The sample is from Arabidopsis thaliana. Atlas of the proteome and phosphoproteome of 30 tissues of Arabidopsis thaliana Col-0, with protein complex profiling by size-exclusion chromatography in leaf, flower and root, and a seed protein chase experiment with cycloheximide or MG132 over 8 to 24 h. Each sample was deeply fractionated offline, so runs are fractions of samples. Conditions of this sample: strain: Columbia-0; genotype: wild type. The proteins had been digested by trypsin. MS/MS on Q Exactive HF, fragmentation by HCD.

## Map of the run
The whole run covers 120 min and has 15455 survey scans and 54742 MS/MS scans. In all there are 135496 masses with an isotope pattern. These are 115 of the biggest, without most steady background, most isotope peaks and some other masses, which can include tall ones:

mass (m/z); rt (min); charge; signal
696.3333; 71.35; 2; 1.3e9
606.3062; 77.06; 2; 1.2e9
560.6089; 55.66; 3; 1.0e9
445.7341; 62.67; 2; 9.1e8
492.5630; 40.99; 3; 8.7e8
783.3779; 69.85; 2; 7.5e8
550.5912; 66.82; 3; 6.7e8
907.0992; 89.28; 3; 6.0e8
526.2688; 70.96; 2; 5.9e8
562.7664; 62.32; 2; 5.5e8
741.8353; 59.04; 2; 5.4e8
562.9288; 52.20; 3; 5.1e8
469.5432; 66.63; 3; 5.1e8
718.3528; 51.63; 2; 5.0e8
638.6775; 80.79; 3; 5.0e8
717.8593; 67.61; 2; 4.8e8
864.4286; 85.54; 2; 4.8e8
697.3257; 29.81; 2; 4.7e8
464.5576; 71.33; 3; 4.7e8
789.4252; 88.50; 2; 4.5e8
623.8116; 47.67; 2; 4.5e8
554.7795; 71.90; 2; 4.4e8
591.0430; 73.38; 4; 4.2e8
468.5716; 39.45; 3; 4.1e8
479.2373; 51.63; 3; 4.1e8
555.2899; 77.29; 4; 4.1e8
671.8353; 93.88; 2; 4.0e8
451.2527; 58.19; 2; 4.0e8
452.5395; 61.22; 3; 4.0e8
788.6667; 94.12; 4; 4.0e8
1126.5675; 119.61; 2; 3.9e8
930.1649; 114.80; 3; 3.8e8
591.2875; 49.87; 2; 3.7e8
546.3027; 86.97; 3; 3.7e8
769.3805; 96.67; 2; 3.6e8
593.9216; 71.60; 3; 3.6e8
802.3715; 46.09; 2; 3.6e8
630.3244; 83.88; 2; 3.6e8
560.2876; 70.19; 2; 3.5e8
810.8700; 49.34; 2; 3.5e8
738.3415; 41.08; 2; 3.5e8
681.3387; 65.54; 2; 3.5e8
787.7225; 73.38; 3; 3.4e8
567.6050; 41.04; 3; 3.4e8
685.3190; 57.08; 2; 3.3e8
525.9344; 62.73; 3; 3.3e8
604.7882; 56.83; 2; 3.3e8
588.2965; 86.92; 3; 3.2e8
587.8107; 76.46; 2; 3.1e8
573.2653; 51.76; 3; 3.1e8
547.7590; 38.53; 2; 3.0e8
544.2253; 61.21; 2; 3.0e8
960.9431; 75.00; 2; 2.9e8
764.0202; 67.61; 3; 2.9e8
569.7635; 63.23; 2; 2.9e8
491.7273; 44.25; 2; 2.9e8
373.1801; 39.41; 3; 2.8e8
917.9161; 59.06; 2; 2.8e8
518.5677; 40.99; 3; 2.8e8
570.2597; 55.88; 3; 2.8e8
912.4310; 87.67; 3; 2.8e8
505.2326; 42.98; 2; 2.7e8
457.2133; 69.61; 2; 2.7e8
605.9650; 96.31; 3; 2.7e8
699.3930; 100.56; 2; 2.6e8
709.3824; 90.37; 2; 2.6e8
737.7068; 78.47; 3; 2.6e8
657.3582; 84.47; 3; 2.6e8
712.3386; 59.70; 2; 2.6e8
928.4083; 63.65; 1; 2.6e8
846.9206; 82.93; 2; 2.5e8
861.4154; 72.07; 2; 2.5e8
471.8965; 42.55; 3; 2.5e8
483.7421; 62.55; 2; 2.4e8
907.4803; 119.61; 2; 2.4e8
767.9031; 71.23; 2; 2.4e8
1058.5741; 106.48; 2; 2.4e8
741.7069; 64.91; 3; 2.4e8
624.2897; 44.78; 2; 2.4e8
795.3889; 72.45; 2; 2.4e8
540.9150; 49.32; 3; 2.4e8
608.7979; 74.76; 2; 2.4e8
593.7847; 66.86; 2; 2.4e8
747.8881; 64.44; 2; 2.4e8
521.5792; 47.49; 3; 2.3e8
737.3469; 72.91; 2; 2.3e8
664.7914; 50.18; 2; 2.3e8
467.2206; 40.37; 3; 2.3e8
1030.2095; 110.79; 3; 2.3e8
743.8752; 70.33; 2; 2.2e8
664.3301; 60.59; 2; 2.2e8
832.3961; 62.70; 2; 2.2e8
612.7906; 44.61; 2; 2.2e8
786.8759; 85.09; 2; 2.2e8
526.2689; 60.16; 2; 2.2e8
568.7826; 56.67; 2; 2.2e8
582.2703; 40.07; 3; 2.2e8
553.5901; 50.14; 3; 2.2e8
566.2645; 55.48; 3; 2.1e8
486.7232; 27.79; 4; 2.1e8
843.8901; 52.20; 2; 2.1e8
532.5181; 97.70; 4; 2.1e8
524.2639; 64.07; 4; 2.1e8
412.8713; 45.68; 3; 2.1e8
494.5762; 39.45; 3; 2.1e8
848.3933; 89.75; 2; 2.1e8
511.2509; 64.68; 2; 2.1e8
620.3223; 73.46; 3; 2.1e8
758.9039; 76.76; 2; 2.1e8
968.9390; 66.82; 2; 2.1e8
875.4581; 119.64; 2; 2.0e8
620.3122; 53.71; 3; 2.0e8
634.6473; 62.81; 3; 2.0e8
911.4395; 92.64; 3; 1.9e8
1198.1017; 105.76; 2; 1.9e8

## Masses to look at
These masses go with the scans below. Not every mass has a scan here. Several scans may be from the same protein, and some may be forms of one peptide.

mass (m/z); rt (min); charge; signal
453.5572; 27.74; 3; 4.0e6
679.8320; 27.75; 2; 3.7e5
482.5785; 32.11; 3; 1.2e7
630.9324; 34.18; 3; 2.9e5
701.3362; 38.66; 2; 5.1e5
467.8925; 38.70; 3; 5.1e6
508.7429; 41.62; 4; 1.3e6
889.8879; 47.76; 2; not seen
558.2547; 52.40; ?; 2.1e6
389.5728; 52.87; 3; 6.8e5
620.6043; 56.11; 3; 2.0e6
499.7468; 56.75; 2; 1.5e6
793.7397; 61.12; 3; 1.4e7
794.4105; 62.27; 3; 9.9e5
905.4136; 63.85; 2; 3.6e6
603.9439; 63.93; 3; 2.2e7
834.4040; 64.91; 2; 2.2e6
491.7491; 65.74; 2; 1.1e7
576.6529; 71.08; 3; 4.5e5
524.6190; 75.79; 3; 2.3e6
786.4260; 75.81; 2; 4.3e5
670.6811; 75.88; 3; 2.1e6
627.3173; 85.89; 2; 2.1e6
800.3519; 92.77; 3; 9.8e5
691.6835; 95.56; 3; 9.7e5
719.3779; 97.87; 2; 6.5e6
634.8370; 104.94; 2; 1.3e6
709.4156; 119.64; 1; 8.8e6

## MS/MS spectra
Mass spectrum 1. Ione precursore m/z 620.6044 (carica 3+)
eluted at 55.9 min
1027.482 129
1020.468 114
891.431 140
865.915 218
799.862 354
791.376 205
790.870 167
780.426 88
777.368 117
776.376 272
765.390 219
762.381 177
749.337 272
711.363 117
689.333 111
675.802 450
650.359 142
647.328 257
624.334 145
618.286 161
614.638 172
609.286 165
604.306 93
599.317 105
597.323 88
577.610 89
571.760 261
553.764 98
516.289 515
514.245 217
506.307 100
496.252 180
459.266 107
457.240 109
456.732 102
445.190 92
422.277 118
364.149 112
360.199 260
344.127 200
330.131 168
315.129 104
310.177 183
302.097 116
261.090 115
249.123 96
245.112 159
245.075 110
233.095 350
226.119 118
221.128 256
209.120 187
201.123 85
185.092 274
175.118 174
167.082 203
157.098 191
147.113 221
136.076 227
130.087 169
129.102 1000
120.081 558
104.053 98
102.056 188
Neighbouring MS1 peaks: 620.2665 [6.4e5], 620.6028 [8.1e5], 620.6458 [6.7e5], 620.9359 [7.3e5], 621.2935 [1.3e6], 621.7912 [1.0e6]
What it could be:
- EMTFDEDSKEMGVANR isolated at M+1 | confident, 99%
Protein: Glutamyl-tRNA reductase (AT9943_LOCUS8175, A0A7G2EGJ3)
What each peak is:
m/z 102.056: a1
m/z 104.053: imm M
m/z 120.081: imm F
m/z 175.118: y1
m/z 233.095: a2
m/z 261.090: b2
m/z 344.127: b3-H2O
m/z 360.199: y3
m/z 364.149: internal-TFD
m/z 459.266: y4
m/z 496.252: y9++
m/z 516.289: y5
m/z 553.764: y10++
m/z 609.286: y11-H2O++
m/z 618.286: y11++
m/z 647.328: y6
m/z 675.802: y12++
m/z 749.337: y13++
m/z 776.376: y7
m/z 799.862: y14++

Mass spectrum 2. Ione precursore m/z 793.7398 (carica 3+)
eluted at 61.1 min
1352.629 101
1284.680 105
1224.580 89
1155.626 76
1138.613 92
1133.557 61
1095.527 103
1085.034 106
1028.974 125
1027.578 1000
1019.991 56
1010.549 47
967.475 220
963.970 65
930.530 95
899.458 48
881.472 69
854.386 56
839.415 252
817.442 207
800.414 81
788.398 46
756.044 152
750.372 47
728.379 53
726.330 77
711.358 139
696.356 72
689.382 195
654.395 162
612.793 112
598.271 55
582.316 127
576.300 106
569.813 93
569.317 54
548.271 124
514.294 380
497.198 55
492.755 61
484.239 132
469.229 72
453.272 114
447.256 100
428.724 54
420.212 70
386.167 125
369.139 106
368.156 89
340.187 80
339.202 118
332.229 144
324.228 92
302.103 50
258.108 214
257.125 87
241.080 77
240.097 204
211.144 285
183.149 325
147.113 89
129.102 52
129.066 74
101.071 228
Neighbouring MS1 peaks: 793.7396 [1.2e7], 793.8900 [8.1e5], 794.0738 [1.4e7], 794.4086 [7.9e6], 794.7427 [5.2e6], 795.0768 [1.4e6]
What it could be:
- LPIEEEQQQEQPLQLEDGKK | confident, 99%
Protein: AT-hook motif nuclear-localized protein 15 (AHL15, Q9M2S3)
What each peak is:
m/z 101.071: imm Q
m/z 129.102: y1-H2O
m/z 147.113: y1
m/z 183.149: a2
m/z 211.144: b2
m/z 240.097: internal-EQ-H2O
m/z 257.125: internal-QQ
m/z 258.108: internal-EQ
m/z 324.228: b3
m/z 332.229: y3
m/z 339.202: internal-QPL
m/z 340.187: internal-PIE
m/z 368.156: internal-EQQ-H2O
m/z 386.167: internal-EQQ
m/z 447.256: y4
m/z 453.272: b4
m/z 469.229: internal-PIEE
m/z 514.294: y9++
m/z 569.317: y10-H2O++
m/z 569.813: y10-NH3++
m/z 576.300: y5
m/z 582.316: b5
m/z 598.271: internal-PIEEE
m/z 689.382: y6
m/z 696.356: internal-PLQLED
m/z 711.358: b6
m/z 726.330: internal-PIEEEQ
m/z 756.044: y19+++
m/z 800.414: y7-NH3
m/z 817.442: y7
m/z 839.415: b7
m/z 899.458: y15++
m/z 930.530: y8
m/z 963.970: y16++
m/z 967.475: b8
m/z 1010.549: y9-NH3
m/z 1019.991: y17-NH3++
m/z 1027.578: y9
m/z 1085.034: y18++
m/z 1095.527: b9
m/z 1133.557: y19++
m/z 1138.613: y10-NH3
m/z 1155.626: y10
m/z 1224.580: b10
m/z 1284.680: y11
m/z 1352.629: b11

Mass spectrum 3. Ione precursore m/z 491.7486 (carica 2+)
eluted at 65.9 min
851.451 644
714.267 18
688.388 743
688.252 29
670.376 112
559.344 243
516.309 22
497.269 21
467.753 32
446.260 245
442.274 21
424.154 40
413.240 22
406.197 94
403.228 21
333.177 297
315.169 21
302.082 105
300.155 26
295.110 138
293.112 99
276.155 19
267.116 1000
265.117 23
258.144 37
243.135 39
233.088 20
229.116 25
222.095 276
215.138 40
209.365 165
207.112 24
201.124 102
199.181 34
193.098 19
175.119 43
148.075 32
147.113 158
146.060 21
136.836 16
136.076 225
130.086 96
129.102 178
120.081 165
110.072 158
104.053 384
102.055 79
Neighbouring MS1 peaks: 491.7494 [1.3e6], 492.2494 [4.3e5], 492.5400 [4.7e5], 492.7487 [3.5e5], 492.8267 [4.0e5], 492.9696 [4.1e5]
What it could be:
- MYELLGEK | confident, 99%
Protein: Glutamine--tRNA ligase, cytoplasmic (OVA9, Q8W4F3)
What each peak is:
m/z 102.055: imm E
m/z 104.053: imm M
m/z 129.102: y1-H2O
m/z 130.086: y1-NH3
m/z 136.076: imm Y
m/z 147.113: y1
m/z 215.138: internal-EL-CO
m/z 243.135: internal-EL
m/z 258.144: y2-H2O
m/z 265.117: internal-YE-CO
m/z 267.116: a2
m/z 276.155: y2
m/z 293.112: internal-YE
m/z 295.110: b2
m/z 300.155: internal-LGE
m/z 315.169: y3-H2O
m/z 333.177: y3
m/z 406.197: internal-YEL
m/z 413.240: internal-ELLG
m/z 424.154: b3
m/z 446.260: y4
m/z 559.344: y5
m/z 670.376: y6-H2O
m/z 688.388: y6
m/z 851.451: y7

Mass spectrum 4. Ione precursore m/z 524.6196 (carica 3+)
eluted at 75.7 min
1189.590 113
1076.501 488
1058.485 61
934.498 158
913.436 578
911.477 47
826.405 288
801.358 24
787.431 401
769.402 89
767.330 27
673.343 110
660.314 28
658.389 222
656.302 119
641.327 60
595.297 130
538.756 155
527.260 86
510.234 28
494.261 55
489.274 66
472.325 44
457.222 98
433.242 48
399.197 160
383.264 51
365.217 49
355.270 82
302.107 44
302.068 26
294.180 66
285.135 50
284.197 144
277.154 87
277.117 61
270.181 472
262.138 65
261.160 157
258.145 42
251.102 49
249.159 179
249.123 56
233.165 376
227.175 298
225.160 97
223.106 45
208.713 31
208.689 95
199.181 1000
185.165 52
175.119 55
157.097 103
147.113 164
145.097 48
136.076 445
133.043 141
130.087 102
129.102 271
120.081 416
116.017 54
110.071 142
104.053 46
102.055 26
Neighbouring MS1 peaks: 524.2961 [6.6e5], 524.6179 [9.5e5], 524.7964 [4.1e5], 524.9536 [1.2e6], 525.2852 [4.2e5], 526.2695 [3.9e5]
What it could be:
- LLGVIYSGLEQHDK | confident, 99%
Protein: Glutamyl-tRNA reductase (AT9943_LOCUS8175, A0A7G2EGJ3)
What each peak is:
m/z 102.055: imm E
m/z 110.071: imm H
m/z 129.102: y1-H2O
m/z 130.087: y1-NH3
m/z 136.076: imm Y
m/z 147.113: y1
m/z 157.097: internal-GV
m/z 199.181: a2
m/z 223.106: internal-YS-CO
m/z 227.175: b2
m/z 249.159: internal-IY-CO
m/z 251.102: internal-YS
m/z 258.145: internal-SGL
m/z 262.138: y2
m/z 270.181: internal-LGV
m/z 277.154: internal-IY
m/z 284.197: b3
m/z 355.270: a4
m/z 383.264: b4
m/z 399.197: y3
m/z 433.242: internal-GVIY
m/z 457.222: y8++
m/z 510.234: y4-NH3
m/z 527.260: y4
m/z 538.756: y9++
m/z 595.297: y10++
m/z 656.302: y5
m/z 673.343: y12++
m/z 826.405: y7
m/z 913.436: y8
m/z 1058.485: y9-H2O
m/z 1076.501: y9
m/z 1189.590: y10
Likely interfering peptide: MDKHIEMSYC(cam)C(cam)FEAFK/4 at m/z 524.72, with y2 294.180, y3 365.217, y4 494.261, y5 641.327, y6 801.358

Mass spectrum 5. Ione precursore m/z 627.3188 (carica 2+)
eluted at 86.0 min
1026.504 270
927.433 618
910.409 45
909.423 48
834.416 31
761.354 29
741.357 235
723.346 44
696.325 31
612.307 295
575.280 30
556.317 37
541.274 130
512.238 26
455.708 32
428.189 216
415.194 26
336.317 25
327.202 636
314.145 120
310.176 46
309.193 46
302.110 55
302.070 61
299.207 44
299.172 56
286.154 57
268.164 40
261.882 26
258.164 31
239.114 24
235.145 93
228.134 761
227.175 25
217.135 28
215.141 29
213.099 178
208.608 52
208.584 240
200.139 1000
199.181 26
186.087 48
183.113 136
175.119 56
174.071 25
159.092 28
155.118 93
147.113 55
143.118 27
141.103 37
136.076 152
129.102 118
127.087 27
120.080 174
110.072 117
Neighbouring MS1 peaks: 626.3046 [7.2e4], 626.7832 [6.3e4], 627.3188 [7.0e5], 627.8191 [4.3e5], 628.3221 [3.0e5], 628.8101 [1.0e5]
What it could be:
- NLVWEALNTHG | confident, 99%
Protein: Delta(8)-fatty-acid desaturase 1 (SLD1, Q9ZRP7)
What each peak is:
m/z 110.072: imm H
m/z 159.092: imm W
m/z 200.139: a2
m/z 213.099: y2
m/z 228.134: b2
m/z 239.114: internal-TH
m/z 286.154: internal-VW
m/z 299.172: internal-ALN
m/z 299.207: a3
m/z 309.193: b3-H2O
m/z 310.176: b3-NH3
m/z 314.145: y3
m/z 327.202: b3
m/z 428.189: y4
m/z 455.708: y8-NH3++
m/z 541.274: y5
m/z 612.307: y6
m/z 723.346: y7-H2O
m/z 741.357: y7
m/z 909.423: y8-H2O
m/z 910.409: y8-NH3
m/z 927.433: y8
m/z 1026.504: y9

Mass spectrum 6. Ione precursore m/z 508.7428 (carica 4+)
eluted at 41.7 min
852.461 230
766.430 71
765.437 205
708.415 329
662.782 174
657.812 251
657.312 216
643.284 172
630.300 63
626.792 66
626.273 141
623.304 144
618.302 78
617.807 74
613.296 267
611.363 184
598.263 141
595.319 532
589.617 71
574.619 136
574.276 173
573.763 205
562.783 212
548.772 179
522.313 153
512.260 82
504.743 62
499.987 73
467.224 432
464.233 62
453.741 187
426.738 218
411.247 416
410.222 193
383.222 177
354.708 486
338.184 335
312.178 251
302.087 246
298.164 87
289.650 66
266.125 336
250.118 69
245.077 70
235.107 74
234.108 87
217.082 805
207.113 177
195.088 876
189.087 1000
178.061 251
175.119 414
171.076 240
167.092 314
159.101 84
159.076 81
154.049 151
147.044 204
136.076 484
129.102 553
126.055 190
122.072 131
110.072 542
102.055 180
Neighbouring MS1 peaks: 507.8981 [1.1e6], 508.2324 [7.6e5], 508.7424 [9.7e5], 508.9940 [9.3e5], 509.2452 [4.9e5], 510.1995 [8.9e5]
What it could be:
- GHAYVDHQTADEIKEYR | confident, 99%
Protein: Glutamine--tRNA ligase, cytoplasmic (OVA9, Q8W4F3)
What each peak is:
m/z 102.055: imm E
m/z 110.072: imm H
m/z 136.076: imm Y
m/z 167.092: a2
m/z 175.119: y1
m/z 195.088: b2
m/z 207.113: internal-AY-CO
m/z 217.082: internal-DE-CO
m/z 235.107: internal-AY
m/z 245.077: internal-DE
m/z 266.125: b3
m/z 289.650: y4-NH3++
m/z 298.164: y4++
m/z 338.184: y2
m/z 354.708: y5++
m/z 410.222: y6-H2O++
m/z 467.224: y3
m/z 512.260: y8++
m/z 562.783: y9++
m/z 589.617: y14+++
m/z 595.319: y4
m/z 598.263: b11++
m/z 613.296: y15+++
m/z 617.807: y10-H2O++
m/z 618.302: y10-NH3++
m/z 643.284: b6
m/z 662.782: b12++

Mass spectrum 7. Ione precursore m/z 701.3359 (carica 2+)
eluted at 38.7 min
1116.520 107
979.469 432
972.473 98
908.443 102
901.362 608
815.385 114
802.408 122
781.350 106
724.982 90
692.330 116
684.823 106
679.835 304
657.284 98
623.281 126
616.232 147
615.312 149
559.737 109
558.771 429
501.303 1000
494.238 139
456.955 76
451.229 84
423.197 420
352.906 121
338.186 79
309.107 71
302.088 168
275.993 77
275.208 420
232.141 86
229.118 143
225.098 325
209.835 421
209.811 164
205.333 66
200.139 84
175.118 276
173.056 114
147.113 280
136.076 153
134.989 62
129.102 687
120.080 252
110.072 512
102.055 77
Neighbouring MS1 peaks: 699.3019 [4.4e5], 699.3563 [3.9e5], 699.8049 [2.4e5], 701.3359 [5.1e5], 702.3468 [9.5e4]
What it could be:
- (carb)-EIHAEYDPEKK | fairly confident, 90%
Protein: Glutamine--tRNA ligase, cytoplasmic (OVA9, Q8W4F3)
What each peak is:
m/z 102.055: imm E
m/z 110.072: imm H
m/z 129.102: y1-H2O
m/z 136.076: imm Y
m/z 147.113: y1
m/z 173.056: b1
m/z 275.208: y2
m/z 423.197: b3
m/z 451.229: internal-IHAE
m/z 494.238: b4
m/z 501.303: y4
m/z 558.771: y9++
m/z 615.312: y10++
m/z 623.281: b5
m/z 692.330: p-H2O++
m/z 901.362: b7
m/z 908.443: y7
m/z 979.469: y8
m/z 1116.520: y9

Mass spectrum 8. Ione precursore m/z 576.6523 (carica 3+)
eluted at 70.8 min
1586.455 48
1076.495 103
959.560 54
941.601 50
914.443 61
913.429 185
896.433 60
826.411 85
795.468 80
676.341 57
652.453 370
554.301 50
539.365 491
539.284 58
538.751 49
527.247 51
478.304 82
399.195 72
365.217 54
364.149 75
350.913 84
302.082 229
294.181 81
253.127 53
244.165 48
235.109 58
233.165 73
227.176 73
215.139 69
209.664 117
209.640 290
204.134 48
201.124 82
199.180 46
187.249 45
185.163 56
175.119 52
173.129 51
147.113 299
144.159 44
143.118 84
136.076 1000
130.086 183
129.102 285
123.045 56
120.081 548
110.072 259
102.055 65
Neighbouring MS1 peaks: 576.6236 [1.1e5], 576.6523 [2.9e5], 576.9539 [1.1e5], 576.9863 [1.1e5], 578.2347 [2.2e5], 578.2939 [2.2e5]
Relative to scan 4, the neutral mass is about 156.10 Da heavier. The peaks in common include scan 4's y1, y3, y7, y8, y9 and y9++. Shifted by that mass: that scan's b4 to 539.365 (b5 here).
What it could be:
- RLLGVIYSGLEQHDK | confident, 99%
Protein: Glutamyl-tRNA reductase (AT9943_LOCUS8175, A0A7G2EGJ3)
What each peak is:
m/z 102.055: imm E
m/z 110.072: imm H
m/z 129.102: y1-H2O
m/z 130.086: y1-NH3
m/z 136.076: imm Y
m/z 147.113: y1
m/z 199.180: internal-LL-CO
m/z 227.176: internal-LL
m/z 399.195: y3
m/z 538.751: y9++
m/z 539.365: b5
m/z 652.453: b6
m/z 826.411: y7
m/z 913.429: y8
m/z 959.560: b9
m/z 1076.495: y9

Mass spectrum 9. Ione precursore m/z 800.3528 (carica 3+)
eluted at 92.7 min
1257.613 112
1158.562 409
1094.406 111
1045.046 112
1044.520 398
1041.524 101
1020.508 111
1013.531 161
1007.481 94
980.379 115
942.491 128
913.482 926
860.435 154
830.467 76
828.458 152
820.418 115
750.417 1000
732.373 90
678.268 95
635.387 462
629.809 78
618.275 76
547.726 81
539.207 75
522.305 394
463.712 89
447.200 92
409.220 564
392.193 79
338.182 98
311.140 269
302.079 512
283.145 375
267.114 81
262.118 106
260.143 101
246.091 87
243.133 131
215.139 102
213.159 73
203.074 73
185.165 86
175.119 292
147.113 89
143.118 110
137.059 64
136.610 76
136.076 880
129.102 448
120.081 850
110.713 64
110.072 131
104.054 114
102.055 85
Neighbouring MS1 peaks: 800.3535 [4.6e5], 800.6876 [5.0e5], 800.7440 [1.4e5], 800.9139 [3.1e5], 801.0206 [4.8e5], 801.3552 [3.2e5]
What it could be:
- MKQDM(ox)QSDNFNMYDLIAYR | leaning, 80%
- M(ox)KQDMQSDNFNMYDLIAYR | doubtful, 15%
Protein: Glutamine--tRNA ligase, cytoplasmic (OVA9, Q8W4F3)
What each peak is for the first candidate:
m/z 104.054: imm M
m/z 120.081: imm F
m/z 136.076: imm Y
m/z 175.119: y1
m/z 246.091: internal-NM
m/z 260.143: b2
m/z 262.118: internal-NF
m/z 338.182: y2
m/z 392.193: y3-NH3
m/z 409.220: y3
m/z 522.305: y4
m/z 539.207: b9-NH3++
m/z 635.387: y5
m/z 678.268: b11++
m/z 750.417: y6
m/z 913.482: y7
m/z 980.379: b8
m/z 1044.520: y8
m/z 1158.562: y9

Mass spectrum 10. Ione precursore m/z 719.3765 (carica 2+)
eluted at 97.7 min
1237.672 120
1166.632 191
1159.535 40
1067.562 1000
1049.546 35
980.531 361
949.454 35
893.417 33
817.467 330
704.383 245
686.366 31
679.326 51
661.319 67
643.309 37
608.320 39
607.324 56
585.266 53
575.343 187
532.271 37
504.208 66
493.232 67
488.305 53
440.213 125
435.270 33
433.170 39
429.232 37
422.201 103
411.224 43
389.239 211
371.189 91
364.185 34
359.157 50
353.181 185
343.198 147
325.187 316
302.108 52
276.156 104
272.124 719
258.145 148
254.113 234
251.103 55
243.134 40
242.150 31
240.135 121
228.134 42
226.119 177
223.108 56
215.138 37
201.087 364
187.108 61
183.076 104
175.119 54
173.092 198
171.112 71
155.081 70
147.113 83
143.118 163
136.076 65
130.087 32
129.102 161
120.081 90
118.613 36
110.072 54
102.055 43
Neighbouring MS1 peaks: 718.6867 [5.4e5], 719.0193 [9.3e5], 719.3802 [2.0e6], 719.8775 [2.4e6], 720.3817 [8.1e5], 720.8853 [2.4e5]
What it could be:
- EAAVSYLESVIEK | confident, 99%
Protein: 26S proteasome non-ATPase regulatory subunit 13 homolog A (RPN9A, Q8RWF0)
What each peak is:
m/z 102.055: a1
m/z 129.102: y1-H2O
m/z 130.087: y1-NH3
m/z 136.076: imm Y
m/z 143.118: internal-AV-CO
m/z 147.113: y1
m/z 171.112: internal-AV
m/z 173.092: a2
m/z 183.076: b2-H2O
m/z 187.108: internal-VS
m/z 201.087: b2
m/z 215.138: internal-LE-CO
m/z 223.108: internal-SY-CO
m/z 242.150: internal-AAV
m/z 243.134: internal-LE
m/z 251.103: internal-SY
m/z 254.113: b3-H2O
m/z 258.145: y2-H2O
m/z 272.124: b3
m/z 276.156: y2
m/z 343.198: a4
m/z 353.181: b4-H2O
m/z 364.185: internal-SYL
m/z 371.189: b4
m/z 389.239: y3
m/z 429.232: internal-LESV
m/z 440.213: b5-H2O
m/z 488.305: y4
m/z 493.232: internal-SYLE
m/z 575.343: y5
m/z 686.366: y6-H2O
m/z 704.383: y6
m/z 817.467: y7
m/z 980.531: y8
m/z 1049.546: y9-H2O
m/z 1067.562: y9
m/z 1166.632: y10
m/z 1237.672: y11

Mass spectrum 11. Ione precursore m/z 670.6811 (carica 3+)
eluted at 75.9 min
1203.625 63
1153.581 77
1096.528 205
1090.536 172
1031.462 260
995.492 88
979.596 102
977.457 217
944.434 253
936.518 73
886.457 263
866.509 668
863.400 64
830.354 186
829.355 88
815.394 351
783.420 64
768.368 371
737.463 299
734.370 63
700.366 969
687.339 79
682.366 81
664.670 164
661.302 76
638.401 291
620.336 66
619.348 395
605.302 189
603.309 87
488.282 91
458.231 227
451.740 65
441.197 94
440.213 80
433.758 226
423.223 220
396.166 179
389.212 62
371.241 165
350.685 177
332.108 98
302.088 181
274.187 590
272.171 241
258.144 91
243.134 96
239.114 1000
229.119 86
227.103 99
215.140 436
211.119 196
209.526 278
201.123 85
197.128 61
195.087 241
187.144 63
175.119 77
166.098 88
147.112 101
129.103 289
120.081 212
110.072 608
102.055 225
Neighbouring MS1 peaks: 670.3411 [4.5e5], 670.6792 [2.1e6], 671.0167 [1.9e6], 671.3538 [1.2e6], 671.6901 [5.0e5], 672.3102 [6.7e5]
What it could be:
- HTPEVDKLLNEDPVFEK | tentative, 45%
- HTPEVDKILNEDPVFEK | tentative, 45%
Protein: Protein TIC 56, chloroplastic (TIC56, Q7Y1W1)
What each peak is for the first candidate:
m/z 102.055: imm E
m/z 110.072: imm H
m/z 120.081: imm F
m/z 129.103: y1-H2O
m/z 147.112: y1
m/z 211.119: a2
m/z 239.114: b2
m/z 258.144: y2-H2O
m/z 423.223: y3
m/z 441.197: internal-PEVD
m/z 451.740: b8-H2O++
m/z 619.348: y5
m/z 664.670: p-H2O+++
m/z 687.339: b12-H2O++
m/z 734.370: y6
m/z 886.457: y15++
m/z 977.457: y8
m/z 1090.536: y9
m/z 1203.625: y10
Likely interfering peptide: TIRPGLVELSEDPDVDVR/3 at m/z 670.69, with y1 175.119, b2 215.140, y2 274.187, b3 371.241, y3 389.212, y4 488.282, y5 603.309, b6 638.401, y6 700.366, b7 737.463, b8 866.509, y8 944.434, b9 979.596, y9 1031.462

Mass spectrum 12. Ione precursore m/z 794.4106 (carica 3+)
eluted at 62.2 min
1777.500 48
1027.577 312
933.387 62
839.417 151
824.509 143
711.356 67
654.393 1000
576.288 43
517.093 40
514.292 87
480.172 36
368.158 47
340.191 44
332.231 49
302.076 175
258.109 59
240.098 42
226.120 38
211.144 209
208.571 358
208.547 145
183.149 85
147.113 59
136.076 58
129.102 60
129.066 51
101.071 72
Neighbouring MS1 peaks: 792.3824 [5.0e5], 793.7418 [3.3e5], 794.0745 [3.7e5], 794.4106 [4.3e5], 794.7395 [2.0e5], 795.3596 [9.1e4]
What it could be:
- LPIEEEQQQEQPLQLEDGKK isolated at M+2 | fairly confident, 90%
Protein: AT-hook motif nuclear-localized protein 15 (AHL15, Q9M2S3)
What each peak is:
m/z 101.071: imm Q
m/z 129.102: y1-H2O
m/z 147.113: y1
m/z 183.149: a2
m/z 211.144: b2
m/z 332.231: y3
m/z 514.292: y9++
m/z 711.356: b6
m/z 839.417: b7
m/z 1027.577: y9

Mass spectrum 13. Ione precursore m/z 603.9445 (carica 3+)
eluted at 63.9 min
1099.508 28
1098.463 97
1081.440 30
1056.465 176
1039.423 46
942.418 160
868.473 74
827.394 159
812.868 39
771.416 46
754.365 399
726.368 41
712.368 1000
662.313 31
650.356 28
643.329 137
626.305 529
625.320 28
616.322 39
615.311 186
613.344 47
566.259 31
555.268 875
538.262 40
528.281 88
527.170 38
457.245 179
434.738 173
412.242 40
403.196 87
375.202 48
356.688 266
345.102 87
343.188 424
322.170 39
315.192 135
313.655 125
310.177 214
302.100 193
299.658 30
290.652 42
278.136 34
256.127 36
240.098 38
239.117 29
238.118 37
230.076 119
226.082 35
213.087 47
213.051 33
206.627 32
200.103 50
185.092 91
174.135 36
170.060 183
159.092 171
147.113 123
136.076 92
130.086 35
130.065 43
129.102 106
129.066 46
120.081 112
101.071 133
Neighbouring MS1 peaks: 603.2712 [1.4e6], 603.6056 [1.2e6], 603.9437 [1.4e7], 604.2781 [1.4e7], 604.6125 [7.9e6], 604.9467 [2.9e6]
What it could be:
- RWPDAQNDDPSAFYK | confident, 99%
Protein: Glutamine--tRNA ligase, cytoplasmic (OVA9, Q8W4F3)
What each peak is:
m/z 101.071: imm Q
m/z 120.081: imm F
m/z 129.102: y1-H2O
m/z 130.086: y1-NH3
m/z 136.076: imm Y
m/z 147.113: y1
m/z 159.092: imm W
m/z 185.092: internal-PS
m/z 200.103: internal-AQ
m/z 213.087: internal-PD
m/z 230.076: internal-ND
m/z 238.118: internal-PSA-H2O
m/z 256.127: internal-PSA
m/z 278.136: b4++
m/z 310.177: y2
m/z 313.655: b5++
m/z 315.192: a2
m/z 343.188: b2
m/z 345.102: internal-NDD
m/z 356.688: y6++
m/z 403.196: internal-PSAF
m/z 412.242: a3
m/z 457.245: y3
m/z 528.281: y4
m/z 555.268: b4
m/z 566.259: internal-PSAFY
m/z 615.311: y5
m/z 626.305: b5
m/z 712.368: y6
m/z 726.368: a6
m/z 754.365: b6
m/z 827.394: y7
m/z 942.418: y8
m/z 1056.465: y9
m/z 1081.440: b9-NH3
m/z 1098.463: b9

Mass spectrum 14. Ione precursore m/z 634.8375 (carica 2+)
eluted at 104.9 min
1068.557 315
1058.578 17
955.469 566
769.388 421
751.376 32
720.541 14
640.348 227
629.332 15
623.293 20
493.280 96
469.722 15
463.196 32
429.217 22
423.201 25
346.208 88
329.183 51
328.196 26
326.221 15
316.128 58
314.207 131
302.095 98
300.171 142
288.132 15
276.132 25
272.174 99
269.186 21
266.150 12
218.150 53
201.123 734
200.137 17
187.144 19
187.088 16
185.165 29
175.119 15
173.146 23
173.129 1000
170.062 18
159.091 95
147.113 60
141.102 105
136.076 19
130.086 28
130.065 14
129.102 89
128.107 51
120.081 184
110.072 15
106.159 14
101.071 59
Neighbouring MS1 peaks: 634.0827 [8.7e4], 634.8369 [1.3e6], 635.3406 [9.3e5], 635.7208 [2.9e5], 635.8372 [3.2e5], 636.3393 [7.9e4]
What it could be:
- TVIWEFFQAK | confident, 99%
Protein: Protein TIC 214 (TIC214, P56785)
What each peak is:
m/z 101.071: imm Q
m/z 120.081: imm F
m/z 129.102: y1-H2O
m/z 130.086: y1-NH3
m/z 147.113: y1
m/z 159.091: imm W
m/z 173.129: a2
m/z 200.137: y2-H2O
m/z 201.123: b2
m/z 218.150: y2
m/z 272.174: internal-IW-CO
m/z 276.132: internal-FQ
m/z 288.132: internal-WE-CO
m/z 300.171: internal-IW
m/z 314.207: b3
m/z 316.128: internal-WE
m/z 328.196: y3-H2O
m/z 329.183: y3-NH3
m/z 346.208: y3
m/z 423.201: internal-FFQ
m/z 463.196: internal-WEF
m/z 469.722: y7-NH3++
m/z 493.280: y4
m/z 629.332: b5
m/z 640.348: y5
m/z 751.376: y6-H2O
m/z 769.388: y6
m/z 955.469: y7
m/z 1068.557: y8

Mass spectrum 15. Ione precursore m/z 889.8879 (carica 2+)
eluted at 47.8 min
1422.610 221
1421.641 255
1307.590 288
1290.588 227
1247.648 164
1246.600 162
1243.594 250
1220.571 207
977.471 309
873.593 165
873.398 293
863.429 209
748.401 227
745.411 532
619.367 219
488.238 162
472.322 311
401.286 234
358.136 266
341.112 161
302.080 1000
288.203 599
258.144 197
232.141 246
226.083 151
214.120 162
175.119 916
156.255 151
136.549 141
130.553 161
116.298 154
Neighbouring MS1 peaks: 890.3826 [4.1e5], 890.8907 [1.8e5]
What it could be:
- DNQNSDQNDEM(ox)ALIR | confident, 99%
Protein: Protein TIC 214 (TIC214, P56785)
What each peak is:
m/z 175.119: y1
m/z 288.203: y2
m/z 341.112: b3-NH3
m/z 358.136: b3
m/z 401.286: y3
m/z 472.322: y4
m/z 619.367: y5
m/z 748.401: y6
m/z 863.429: y7
m/z 977.471: y8
m/z 1220.571: y10
m/z 1243.594: y11-CH4SO
m/z 1307.590: y11
m/z 1421.641: y12

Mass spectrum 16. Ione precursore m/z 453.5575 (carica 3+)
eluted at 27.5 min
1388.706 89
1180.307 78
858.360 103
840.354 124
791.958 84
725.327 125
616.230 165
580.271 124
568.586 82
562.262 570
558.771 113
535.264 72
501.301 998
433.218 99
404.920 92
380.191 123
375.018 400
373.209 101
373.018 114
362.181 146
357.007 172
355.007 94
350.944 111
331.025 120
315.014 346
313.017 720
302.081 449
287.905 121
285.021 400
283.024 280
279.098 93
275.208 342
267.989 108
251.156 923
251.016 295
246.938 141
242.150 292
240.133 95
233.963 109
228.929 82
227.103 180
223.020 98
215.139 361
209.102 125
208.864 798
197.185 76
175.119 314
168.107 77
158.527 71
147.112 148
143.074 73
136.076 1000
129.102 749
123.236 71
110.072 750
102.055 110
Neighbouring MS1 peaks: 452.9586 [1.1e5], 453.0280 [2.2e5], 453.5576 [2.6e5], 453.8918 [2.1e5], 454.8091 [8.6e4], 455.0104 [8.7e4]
Against scan 7, the neutral mass is about 43.01 Da lighter. The peaks in common include that scan's y1, y2, y4 and y9++. Moved by the same mass: that scan's b3 to 380.191, b5 to 580.271, b7 to 858.360.
What it could be:
- EIHAEYDPEKK | confident, 99%
Protein: Glutamine--tRNA ligase, cytoplasmic (OVA9, Q8W4F3)
What each peak is:
m/z 102.055: a1
m/z 110.072: imm H
m/z 129.102: y1-H2O
m/z 136.076: imm Y
m/z 147.112: y1
m/z 209.102: internal-HA
m/z 215.139: a2
m/z 227.103: internal-PE
m/z 242.150: y4-H2O++
m/z 251.156: y4++
m/z 275.208: y2
m/z 279.098: internal-YD
m/z 362.181: b3-H2O
m/z 380.191: b3
m/z 433.218: b4-H2O
m/z 501.301: y4
m/z 558.771: y9++
m/z 562.262: b5-H2O
m/z 580.271: b5
m/z 725.327: b6-H2O
m/z 840.354: b7-H2O
m/z 858.360: b7

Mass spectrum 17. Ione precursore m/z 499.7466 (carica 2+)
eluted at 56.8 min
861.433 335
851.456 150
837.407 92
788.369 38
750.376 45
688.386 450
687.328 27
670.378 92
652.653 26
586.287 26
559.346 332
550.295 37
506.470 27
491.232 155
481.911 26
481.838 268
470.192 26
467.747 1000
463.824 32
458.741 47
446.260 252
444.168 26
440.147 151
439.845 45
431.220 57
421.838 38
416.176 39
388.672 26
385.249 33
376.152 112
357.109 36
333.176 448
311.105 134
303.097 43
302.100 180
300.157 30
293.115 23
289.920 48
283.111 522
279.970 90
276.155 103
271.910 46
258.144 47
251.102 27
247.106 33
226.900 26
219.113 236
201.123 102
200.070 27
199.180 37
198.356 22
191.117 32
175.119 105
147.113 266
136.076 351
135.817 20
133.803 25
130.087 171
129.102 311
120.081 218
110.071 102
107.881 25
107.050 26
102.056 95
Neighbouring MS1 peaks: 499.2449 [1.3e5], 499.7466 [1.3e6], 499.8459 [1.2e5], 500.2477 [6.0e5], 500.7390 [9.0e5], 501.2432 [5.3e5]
Compared with scan 3, this peptide measures about 16.00 Da heavier. Shared peaks include that scan's y1, y2, y3, y4, y5, y6 and y7. Shifted by that mass: scan 3's b2 to 311.105, b3 to 440.147.
What it could be:
- M(ox)YELLGEK | confident, 99%
Protein: Glutamine--tRNA ligase, cytoplasmic (OVA9, Q8W4F3)
What each peak is:
m/z 102.056: imm E
m/z 129.102: y1-H2O
m/z 130.087: y1-NH3
m/z 136.076: imm Y
m/z 147.113: y1
m/z 247.106: b2-CH4SO
m/z 258.144: y2-H2O
m/z 276.155: y2
m/z 283.111: a2
m/z 293.115: internal-YE
m/z 300.157: internal-LGE
m/z 311.105: b2
m/z 333.176: y3
m/z 376.152: b3-CH4SO
m/z 440.147: b3
m/z 446.260: y4
m/z 467.747: p-CH4SO++
m/z 491.232: p-NH3++
m/z 559.346: y5
m/z 670.378: y6-H2O
m/z 688.386: y6
m/z 851.456: y7

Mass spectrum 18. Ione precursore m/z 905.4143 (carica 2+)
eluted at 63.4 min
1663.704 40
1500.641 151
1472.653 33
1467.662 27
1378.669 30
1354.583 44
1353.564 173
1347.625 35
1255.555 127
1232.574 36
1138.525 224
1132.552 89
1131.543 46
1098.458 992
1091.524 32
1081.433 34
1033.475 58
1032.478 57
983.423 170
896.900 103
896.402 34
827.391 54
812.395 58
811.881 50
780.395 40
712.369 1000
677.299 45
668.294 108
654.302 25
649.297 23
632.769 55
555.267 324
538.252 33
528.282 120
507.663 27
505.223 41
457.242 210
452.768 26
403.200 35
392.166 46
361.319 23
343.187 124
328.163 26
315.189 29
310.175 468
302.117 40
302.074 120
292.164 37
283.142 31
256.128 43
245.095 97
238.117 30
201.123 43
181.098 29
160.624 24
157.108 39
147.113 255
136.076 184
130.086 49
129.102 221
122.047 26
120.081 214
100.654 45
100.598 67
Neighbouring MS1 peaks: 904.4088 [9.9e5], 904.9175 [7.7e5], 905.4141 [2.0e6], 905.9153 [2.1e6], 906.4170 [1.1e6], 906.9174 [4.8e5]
Same neutral mass as scan 13, in a different charge state and at about the same time. Shared peaks include scan 13's b4, b9, y1, y2, y3, y4, y6 and y7.
What it could be:
- RWPDAQNDDPSAFYK | confident, 99%
Protein: Glutamine--tRNA ligase, cytoplasmic (OVA9, Q8W4F3)
What each peak is:
m/z 120.081: imm F
m/z 129.102: y1-H2O
m/z 130.086: y1-NH3
m/z 136.076: imm Y
m/z 147.113: y1
m/z 238.117: internal-PSA-H2O
m/z 256.128: internal-PSA
m/z 292.164: y2-H2O
m/z 310.175: y2
m/z 315.189: a2
m/z 343.187: b2
m/z 403.200: internal-PSAF
m/z 457.242: y3
m/z 528.282: y4
m/z 555.267: b4
m/z 632.769: b11-H2O++
m/z 668.294: b12-H2O++
m/z 677.299: b12++
m/z 712.369: y6
m/z 827.391: y7
m/z 896.402: p-H2O++
m/z 896.900: p-NH3++
m/z 983.423: b8
m/z 1081.433: b9-NH3
m/z 1098.458: b9
m/z 1255.555: y11
m/z 1353.564: b12
m/z 1467.662: y13
m/z 1472.653: a13
m/z 1500.641: b13
m/z 1663.704: b14

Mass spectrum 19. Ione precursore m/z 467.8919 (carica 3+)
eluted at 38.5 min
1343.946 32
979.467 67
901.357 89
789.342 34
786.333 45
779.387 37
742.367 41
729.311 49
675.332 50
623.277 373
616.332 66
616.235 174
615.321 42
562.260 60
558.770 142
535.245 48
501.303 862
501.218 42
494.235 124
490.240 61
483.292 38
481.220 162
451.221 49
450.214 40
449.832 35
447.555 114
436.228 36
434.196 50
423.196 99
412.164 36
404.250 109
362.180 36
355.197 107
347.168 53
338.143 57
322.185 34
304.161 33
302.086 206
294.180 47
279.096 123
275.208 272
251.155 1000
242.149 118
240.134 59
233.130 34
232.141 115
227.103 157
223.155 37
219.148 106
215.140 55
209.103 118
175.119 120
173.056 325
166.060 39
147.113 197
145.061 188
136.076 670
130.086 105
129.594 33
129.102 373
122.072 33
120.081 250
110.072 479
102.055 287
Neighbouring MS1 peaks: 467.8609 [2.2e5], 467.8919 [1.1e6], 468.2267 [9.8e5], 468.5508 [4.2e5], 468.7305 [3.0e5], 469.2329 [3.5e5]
Same neutral mass as scan 7, at another charge and at about the same time. The peaks in common include that scan's b3, b4, b5, y1, y2, y4, y8 and y9++.
What it could be:
- (carb)-EIHAEYDPEKK | fairly confident, 90%
Protein: Glutamine--tRNA ligase, cytoplasmic (OVA9, Q8W4F3)
What each peak is:
m/z 102.055: imm E
m/z 110.072: imm H
m/z 129.102: y1-H2O
m/z 129.594: y2-NH3++
m/z 130.086: y1-NH3
m/z 136.076: imm Y
m/z 145.061: a1
m/z 147.113: y1
m/z 173.056: b1
m/z 209.103: internal-HA
m/z 227.103: internal-PE
m/z 242.149: y4-H2O++
m/z 251.155: y4++
m/z 275.208: y2
m/z 279.096: internal-YD
m/z 322.185: internal-IHA
m/z 338.143: internal-HAE
m/z 355.197: internal-PEK
m/z 404.250: y3
m/z 423.196: b3
m/z 483.292: y4-H2O
m/z 490.240: y8++
m/z 494.235: b4
m/z 501.303: y4
m/z 558.770: y9++
m/z 616.332: y5
m/z 623.277: b5
m/z 779.387: y6
m/z 786.333: b6
m/z 979.467: y8

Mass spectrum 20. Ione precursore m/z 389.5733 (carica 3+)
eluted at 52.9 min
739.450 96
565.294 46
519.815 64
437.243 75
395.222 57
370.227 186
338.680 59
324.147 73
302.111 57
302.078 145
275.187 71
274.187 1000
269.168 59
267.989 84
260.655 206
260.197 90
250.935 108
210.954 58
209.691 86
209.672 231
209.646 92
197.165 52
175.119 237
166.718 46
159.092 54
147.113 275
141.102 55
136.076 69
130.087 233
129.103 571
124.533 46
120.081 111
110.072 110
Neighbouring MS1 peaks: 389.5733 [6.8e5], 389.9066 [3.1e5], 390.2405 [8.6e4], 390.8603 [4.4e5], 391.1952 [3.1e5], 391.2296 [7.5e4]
What it could be:
- KLWHQLTLK | confident, 98%
Protein: 26S proteasome non-ATPase regulatory subunit 13 homolog A (RPN9A, Q8RWF0) (or a close relative)
What each peak is:
m/z 110.072: imm H
m/z 129.103: y1-H2O
m/z 130.087: y1-NH3
m/z 147.113: y1
m/z 159.092: imm W
m/z 260.197: y2
m/z 338.680: b5-NH3++
m/z 370.227: y6++
m/z 395.222: b6-NH3++
m/z 519.815: y8++
m/z 739.450: y6

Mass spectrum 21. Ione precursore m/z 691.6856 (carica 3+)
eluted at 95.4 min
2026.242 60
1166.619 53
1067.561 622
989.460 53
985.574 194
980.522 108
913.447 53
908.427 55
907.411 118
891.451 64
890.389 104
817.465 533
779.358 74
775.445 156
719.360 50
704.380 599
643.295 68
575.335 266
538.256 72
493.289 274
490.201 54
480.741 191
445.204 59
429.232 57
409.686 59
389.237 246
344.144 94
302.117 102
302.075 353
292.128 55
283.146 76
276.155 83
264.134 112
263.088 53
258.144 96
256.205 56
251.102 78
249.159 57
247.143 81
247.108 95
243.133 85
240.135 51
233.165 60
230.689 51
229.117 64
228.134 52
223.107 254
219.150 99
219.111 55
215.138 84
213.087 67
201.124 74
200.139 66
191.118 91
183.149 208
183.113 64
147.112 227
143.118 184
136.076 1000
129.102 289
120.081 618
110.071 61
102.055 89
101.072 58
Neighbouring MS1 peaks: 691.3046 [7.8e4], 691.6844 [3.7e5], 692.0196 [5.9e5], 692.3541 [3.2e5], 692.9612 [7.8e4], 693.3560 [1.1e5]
Compared with scan 10, the neutral mass is about 635.30 Da heavier. The peaks in common include scan 10's y2, y3, y5, y6, y7, y8, y9 and y10. Moved by the same mass: scan 10's b3 to 907.411 (b8 here).
What it could be:
- QYSEKEAAVSYLESVIEK | confident, 99%
Protein: 26S proteasome non-ATPase regulatory subunit 13 homolog A (RPN9A, Q8RWF0)
What each peak is:
m/z 101.072: a1
m/z 102.055: imm E
m/z 129.102: y1-H2O
m/z 136.076: imm Y
m/z 147.112: y1
m/z 215.138: internal-LE-CO
m/z 223.107: internal-YS-CO
m/z 243.133: internal-LE
m/z 251.102: internal-YS
m/z 258.144: y2-H2O
m/z 264.134: a2
m/z 276.155: y2
m/z 292.128: b2
m/z 389.237: y3
m/z 409.686: b7-H2O++
m/z 429.232: internal-LESV
m/z 445.204: b8-H2O++
m/z 538.256: b10-H2O++
m/z 575.335: y5
m/z 704.380: y6
m/z 817.465: y7
m/z 890.389: b8-NH3
m/z 891.451: y16++
m/z 907.411: b8
m/z 980.522: y8
m/z 989.460: b9-NH3
m/z 1067.561: y9
m/z 1166.619: y10

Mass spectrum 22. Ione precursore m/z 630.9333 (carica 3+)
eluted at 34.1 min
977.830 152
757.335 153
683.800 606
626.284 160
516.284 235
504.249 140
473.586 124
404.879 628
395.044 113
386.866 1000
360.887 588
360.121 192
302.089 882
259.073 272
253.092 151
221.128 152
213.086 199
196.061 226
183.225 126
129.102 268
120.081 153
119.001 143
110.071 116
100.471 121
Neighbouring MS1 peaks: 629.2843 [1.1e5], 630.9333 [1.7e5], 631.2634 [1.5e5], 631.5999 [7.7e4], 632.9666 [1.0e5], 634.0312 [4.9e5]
What it could be:
- EM(ox)TFDEDSKEM(ox)GVANR | fairly confident, 90%
Protein: Glutamyl-tRNA reductase (AT9943_LOCUS8175, A0A7G2EGJ3)
What each peak is:
m/z 120.081: imm F
m/z 213.086: b2-CH4SO
m/z 259.073: b2-H2O
m/z 360.121: b3-H2O
m/z 504.249: y9++
m/z 516.284: y5
m/z 626.284: y11++
m/z 683.800: y12++
m/z 757.335: y13++

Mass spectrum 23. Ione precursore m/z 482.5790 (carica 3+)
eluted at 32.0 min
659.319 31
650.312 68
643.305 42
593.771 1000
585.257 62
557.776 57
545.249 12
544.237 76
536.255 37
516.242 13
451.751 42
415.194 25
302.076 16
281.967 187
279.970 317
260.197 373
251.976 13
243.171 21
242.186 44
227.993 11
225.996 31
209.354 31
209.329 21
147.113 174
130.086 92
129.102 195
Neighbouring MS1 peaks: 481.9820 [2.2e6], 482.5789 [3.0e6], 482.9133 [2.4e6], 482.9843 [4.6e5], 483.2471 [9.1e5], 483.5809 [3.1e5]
What it could be:
- REEELREEDLK | confident, 99%
Protein: Protein TIC 56, chloroplastic (TIC56, Q7Y1W1)
What each peak is:
m/z 129.102: y1-H2O
m/z 130.086: y1-NH3
m/z 147.113: y1
m/z 242.186: y2-H2O
m/z 243.171: y2-NH3
m/z 260.197: y2
m/z 415.194: b3
m/z 451.751: y7++
m/z 516.242: a4
m/z 536.255: b8++
m/z 544.237: b4
m/z 585.257: b9-NH3++
m/z 593.771: b9++
m/z 650.312: b10++

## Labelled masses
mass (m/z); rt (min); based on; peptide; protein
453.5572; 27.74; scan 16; EIHAEYDPEKK; OVA9
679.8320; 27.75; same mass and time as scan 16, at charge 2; EIHAEYDPEKK; OVA9
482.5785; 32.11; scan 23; REEELREEDLK; TIC56
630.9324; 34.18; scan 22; EM(ox)TFDEDSKEM(ox)GVANR; Glutamyl-tRNA reductase (A0A7G2EGJ3)
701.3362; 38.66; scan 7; (carb)-EIHAEYDPEKK; OVA9
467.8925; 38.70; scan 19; (carb)-EIHAEYDPEKK; OVA9
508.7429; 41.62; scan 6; GHAYVDHQTADEIKEYR; OVA9
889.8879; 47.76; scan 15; DNQNSDQNDEM(ox)ALIR; TIC214
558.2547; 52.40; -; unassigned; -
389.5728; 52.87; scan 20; KLWHQLTLK; RPN9A (or a close relative)
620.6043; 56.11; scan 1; EMTFDEDSKEMGVANR isolated at M+1; Glutamyl-tRNA reductase (A0A7G2EGJ3)
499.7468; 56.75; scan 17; M(ox)YELLGEK; OVA9
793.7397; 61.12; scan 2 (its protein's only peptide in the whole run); LPIEEEQQQEQPLQLEDGKK; AHL15 (rests on one peptide)
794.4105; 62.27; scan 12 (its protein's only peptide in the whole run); LPIEEEQQQEQPLQLEDGKK isolated at M+2; AHL15 (rests on one peptide)
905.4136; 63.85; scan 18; RWPDAQNDDPSAFYK; OVA9
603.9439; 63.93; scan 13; RWPDAQNDDPSAFYK; OVA9
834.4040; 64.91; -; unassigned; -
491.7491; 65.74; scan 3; MYELLGEK; OVA9
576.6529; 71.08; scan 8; RLLGVIYSGLEQHDK; Glutamyl-tRNA reductase (A0A7G2EGJ3)
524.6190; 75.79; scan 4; LLGVIYSGLEQHDK; Glutamyl-tRNA reductase (A0A7G2EGJ3)
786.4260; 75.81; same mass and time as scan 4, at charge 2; LLGVIYSGLEQHDK; Glutamyl-tRNA reductase (A0A7G2EGJ3)
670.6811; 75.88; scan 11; HTPEVDKLLNEDPVFEK (I or L uncertain); TIC56
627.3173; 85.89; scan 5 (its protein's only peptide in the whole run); NLVWEALNTHG; SLD1 (rests on one peptide)
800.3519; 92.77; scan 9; MKQDM(ox)QSDNFNMYDLIAYR (site uncertain); OVA9
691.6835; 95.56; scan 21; QYSEKEAAVSYLESVIEK; RPN9A
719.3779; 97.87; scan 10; EAAVSYLESVIEK; RPN9A
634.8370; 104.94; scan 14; TVIWEFFQAK; TIC214
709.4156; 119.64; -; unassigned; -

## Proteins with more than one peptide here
- Scans 1, 4, 8 and 22: 3 peptides of Glutamyl-tRNA reductase (AT9943_LOCUS8175, A0A7G2EGJ3). These scans cover residues 775-790 and 832-846 of its 1151 residues.
- Scans 3, 6, 7, 9, 13, 16, 17, 18 and 19: 5 peptides of Glutamine--tRNA ligase, cytoplasmic (OVA9, Q8W4F3). These scans cover residues 178-185, 360-376, 413-431, 607-621 and 676-686 of its 795 residues.
- Scans 10, 20 and 21: 3 peptides of 26S proteasome non-ATPase regulatory subunit 13 homolog A (RPN9A, Q8RWF0). These scans cover residues 31-39 and 85-102 of its 386 residues. 1 of the peptides could also come from a close relative.
- Scans 11 and 23: 2 peptides of Protein TIC 56, chloroplastic (TIC56, Q7Y1W1). These scans cover residues 86-102 and 492-502 of its 527 residues.
- Scans 14 and 15: 2 peptides of Protein TIC 214 (TIC214, P56785). These scans cover residues 658-672 and 695-704 of its 1786 residues.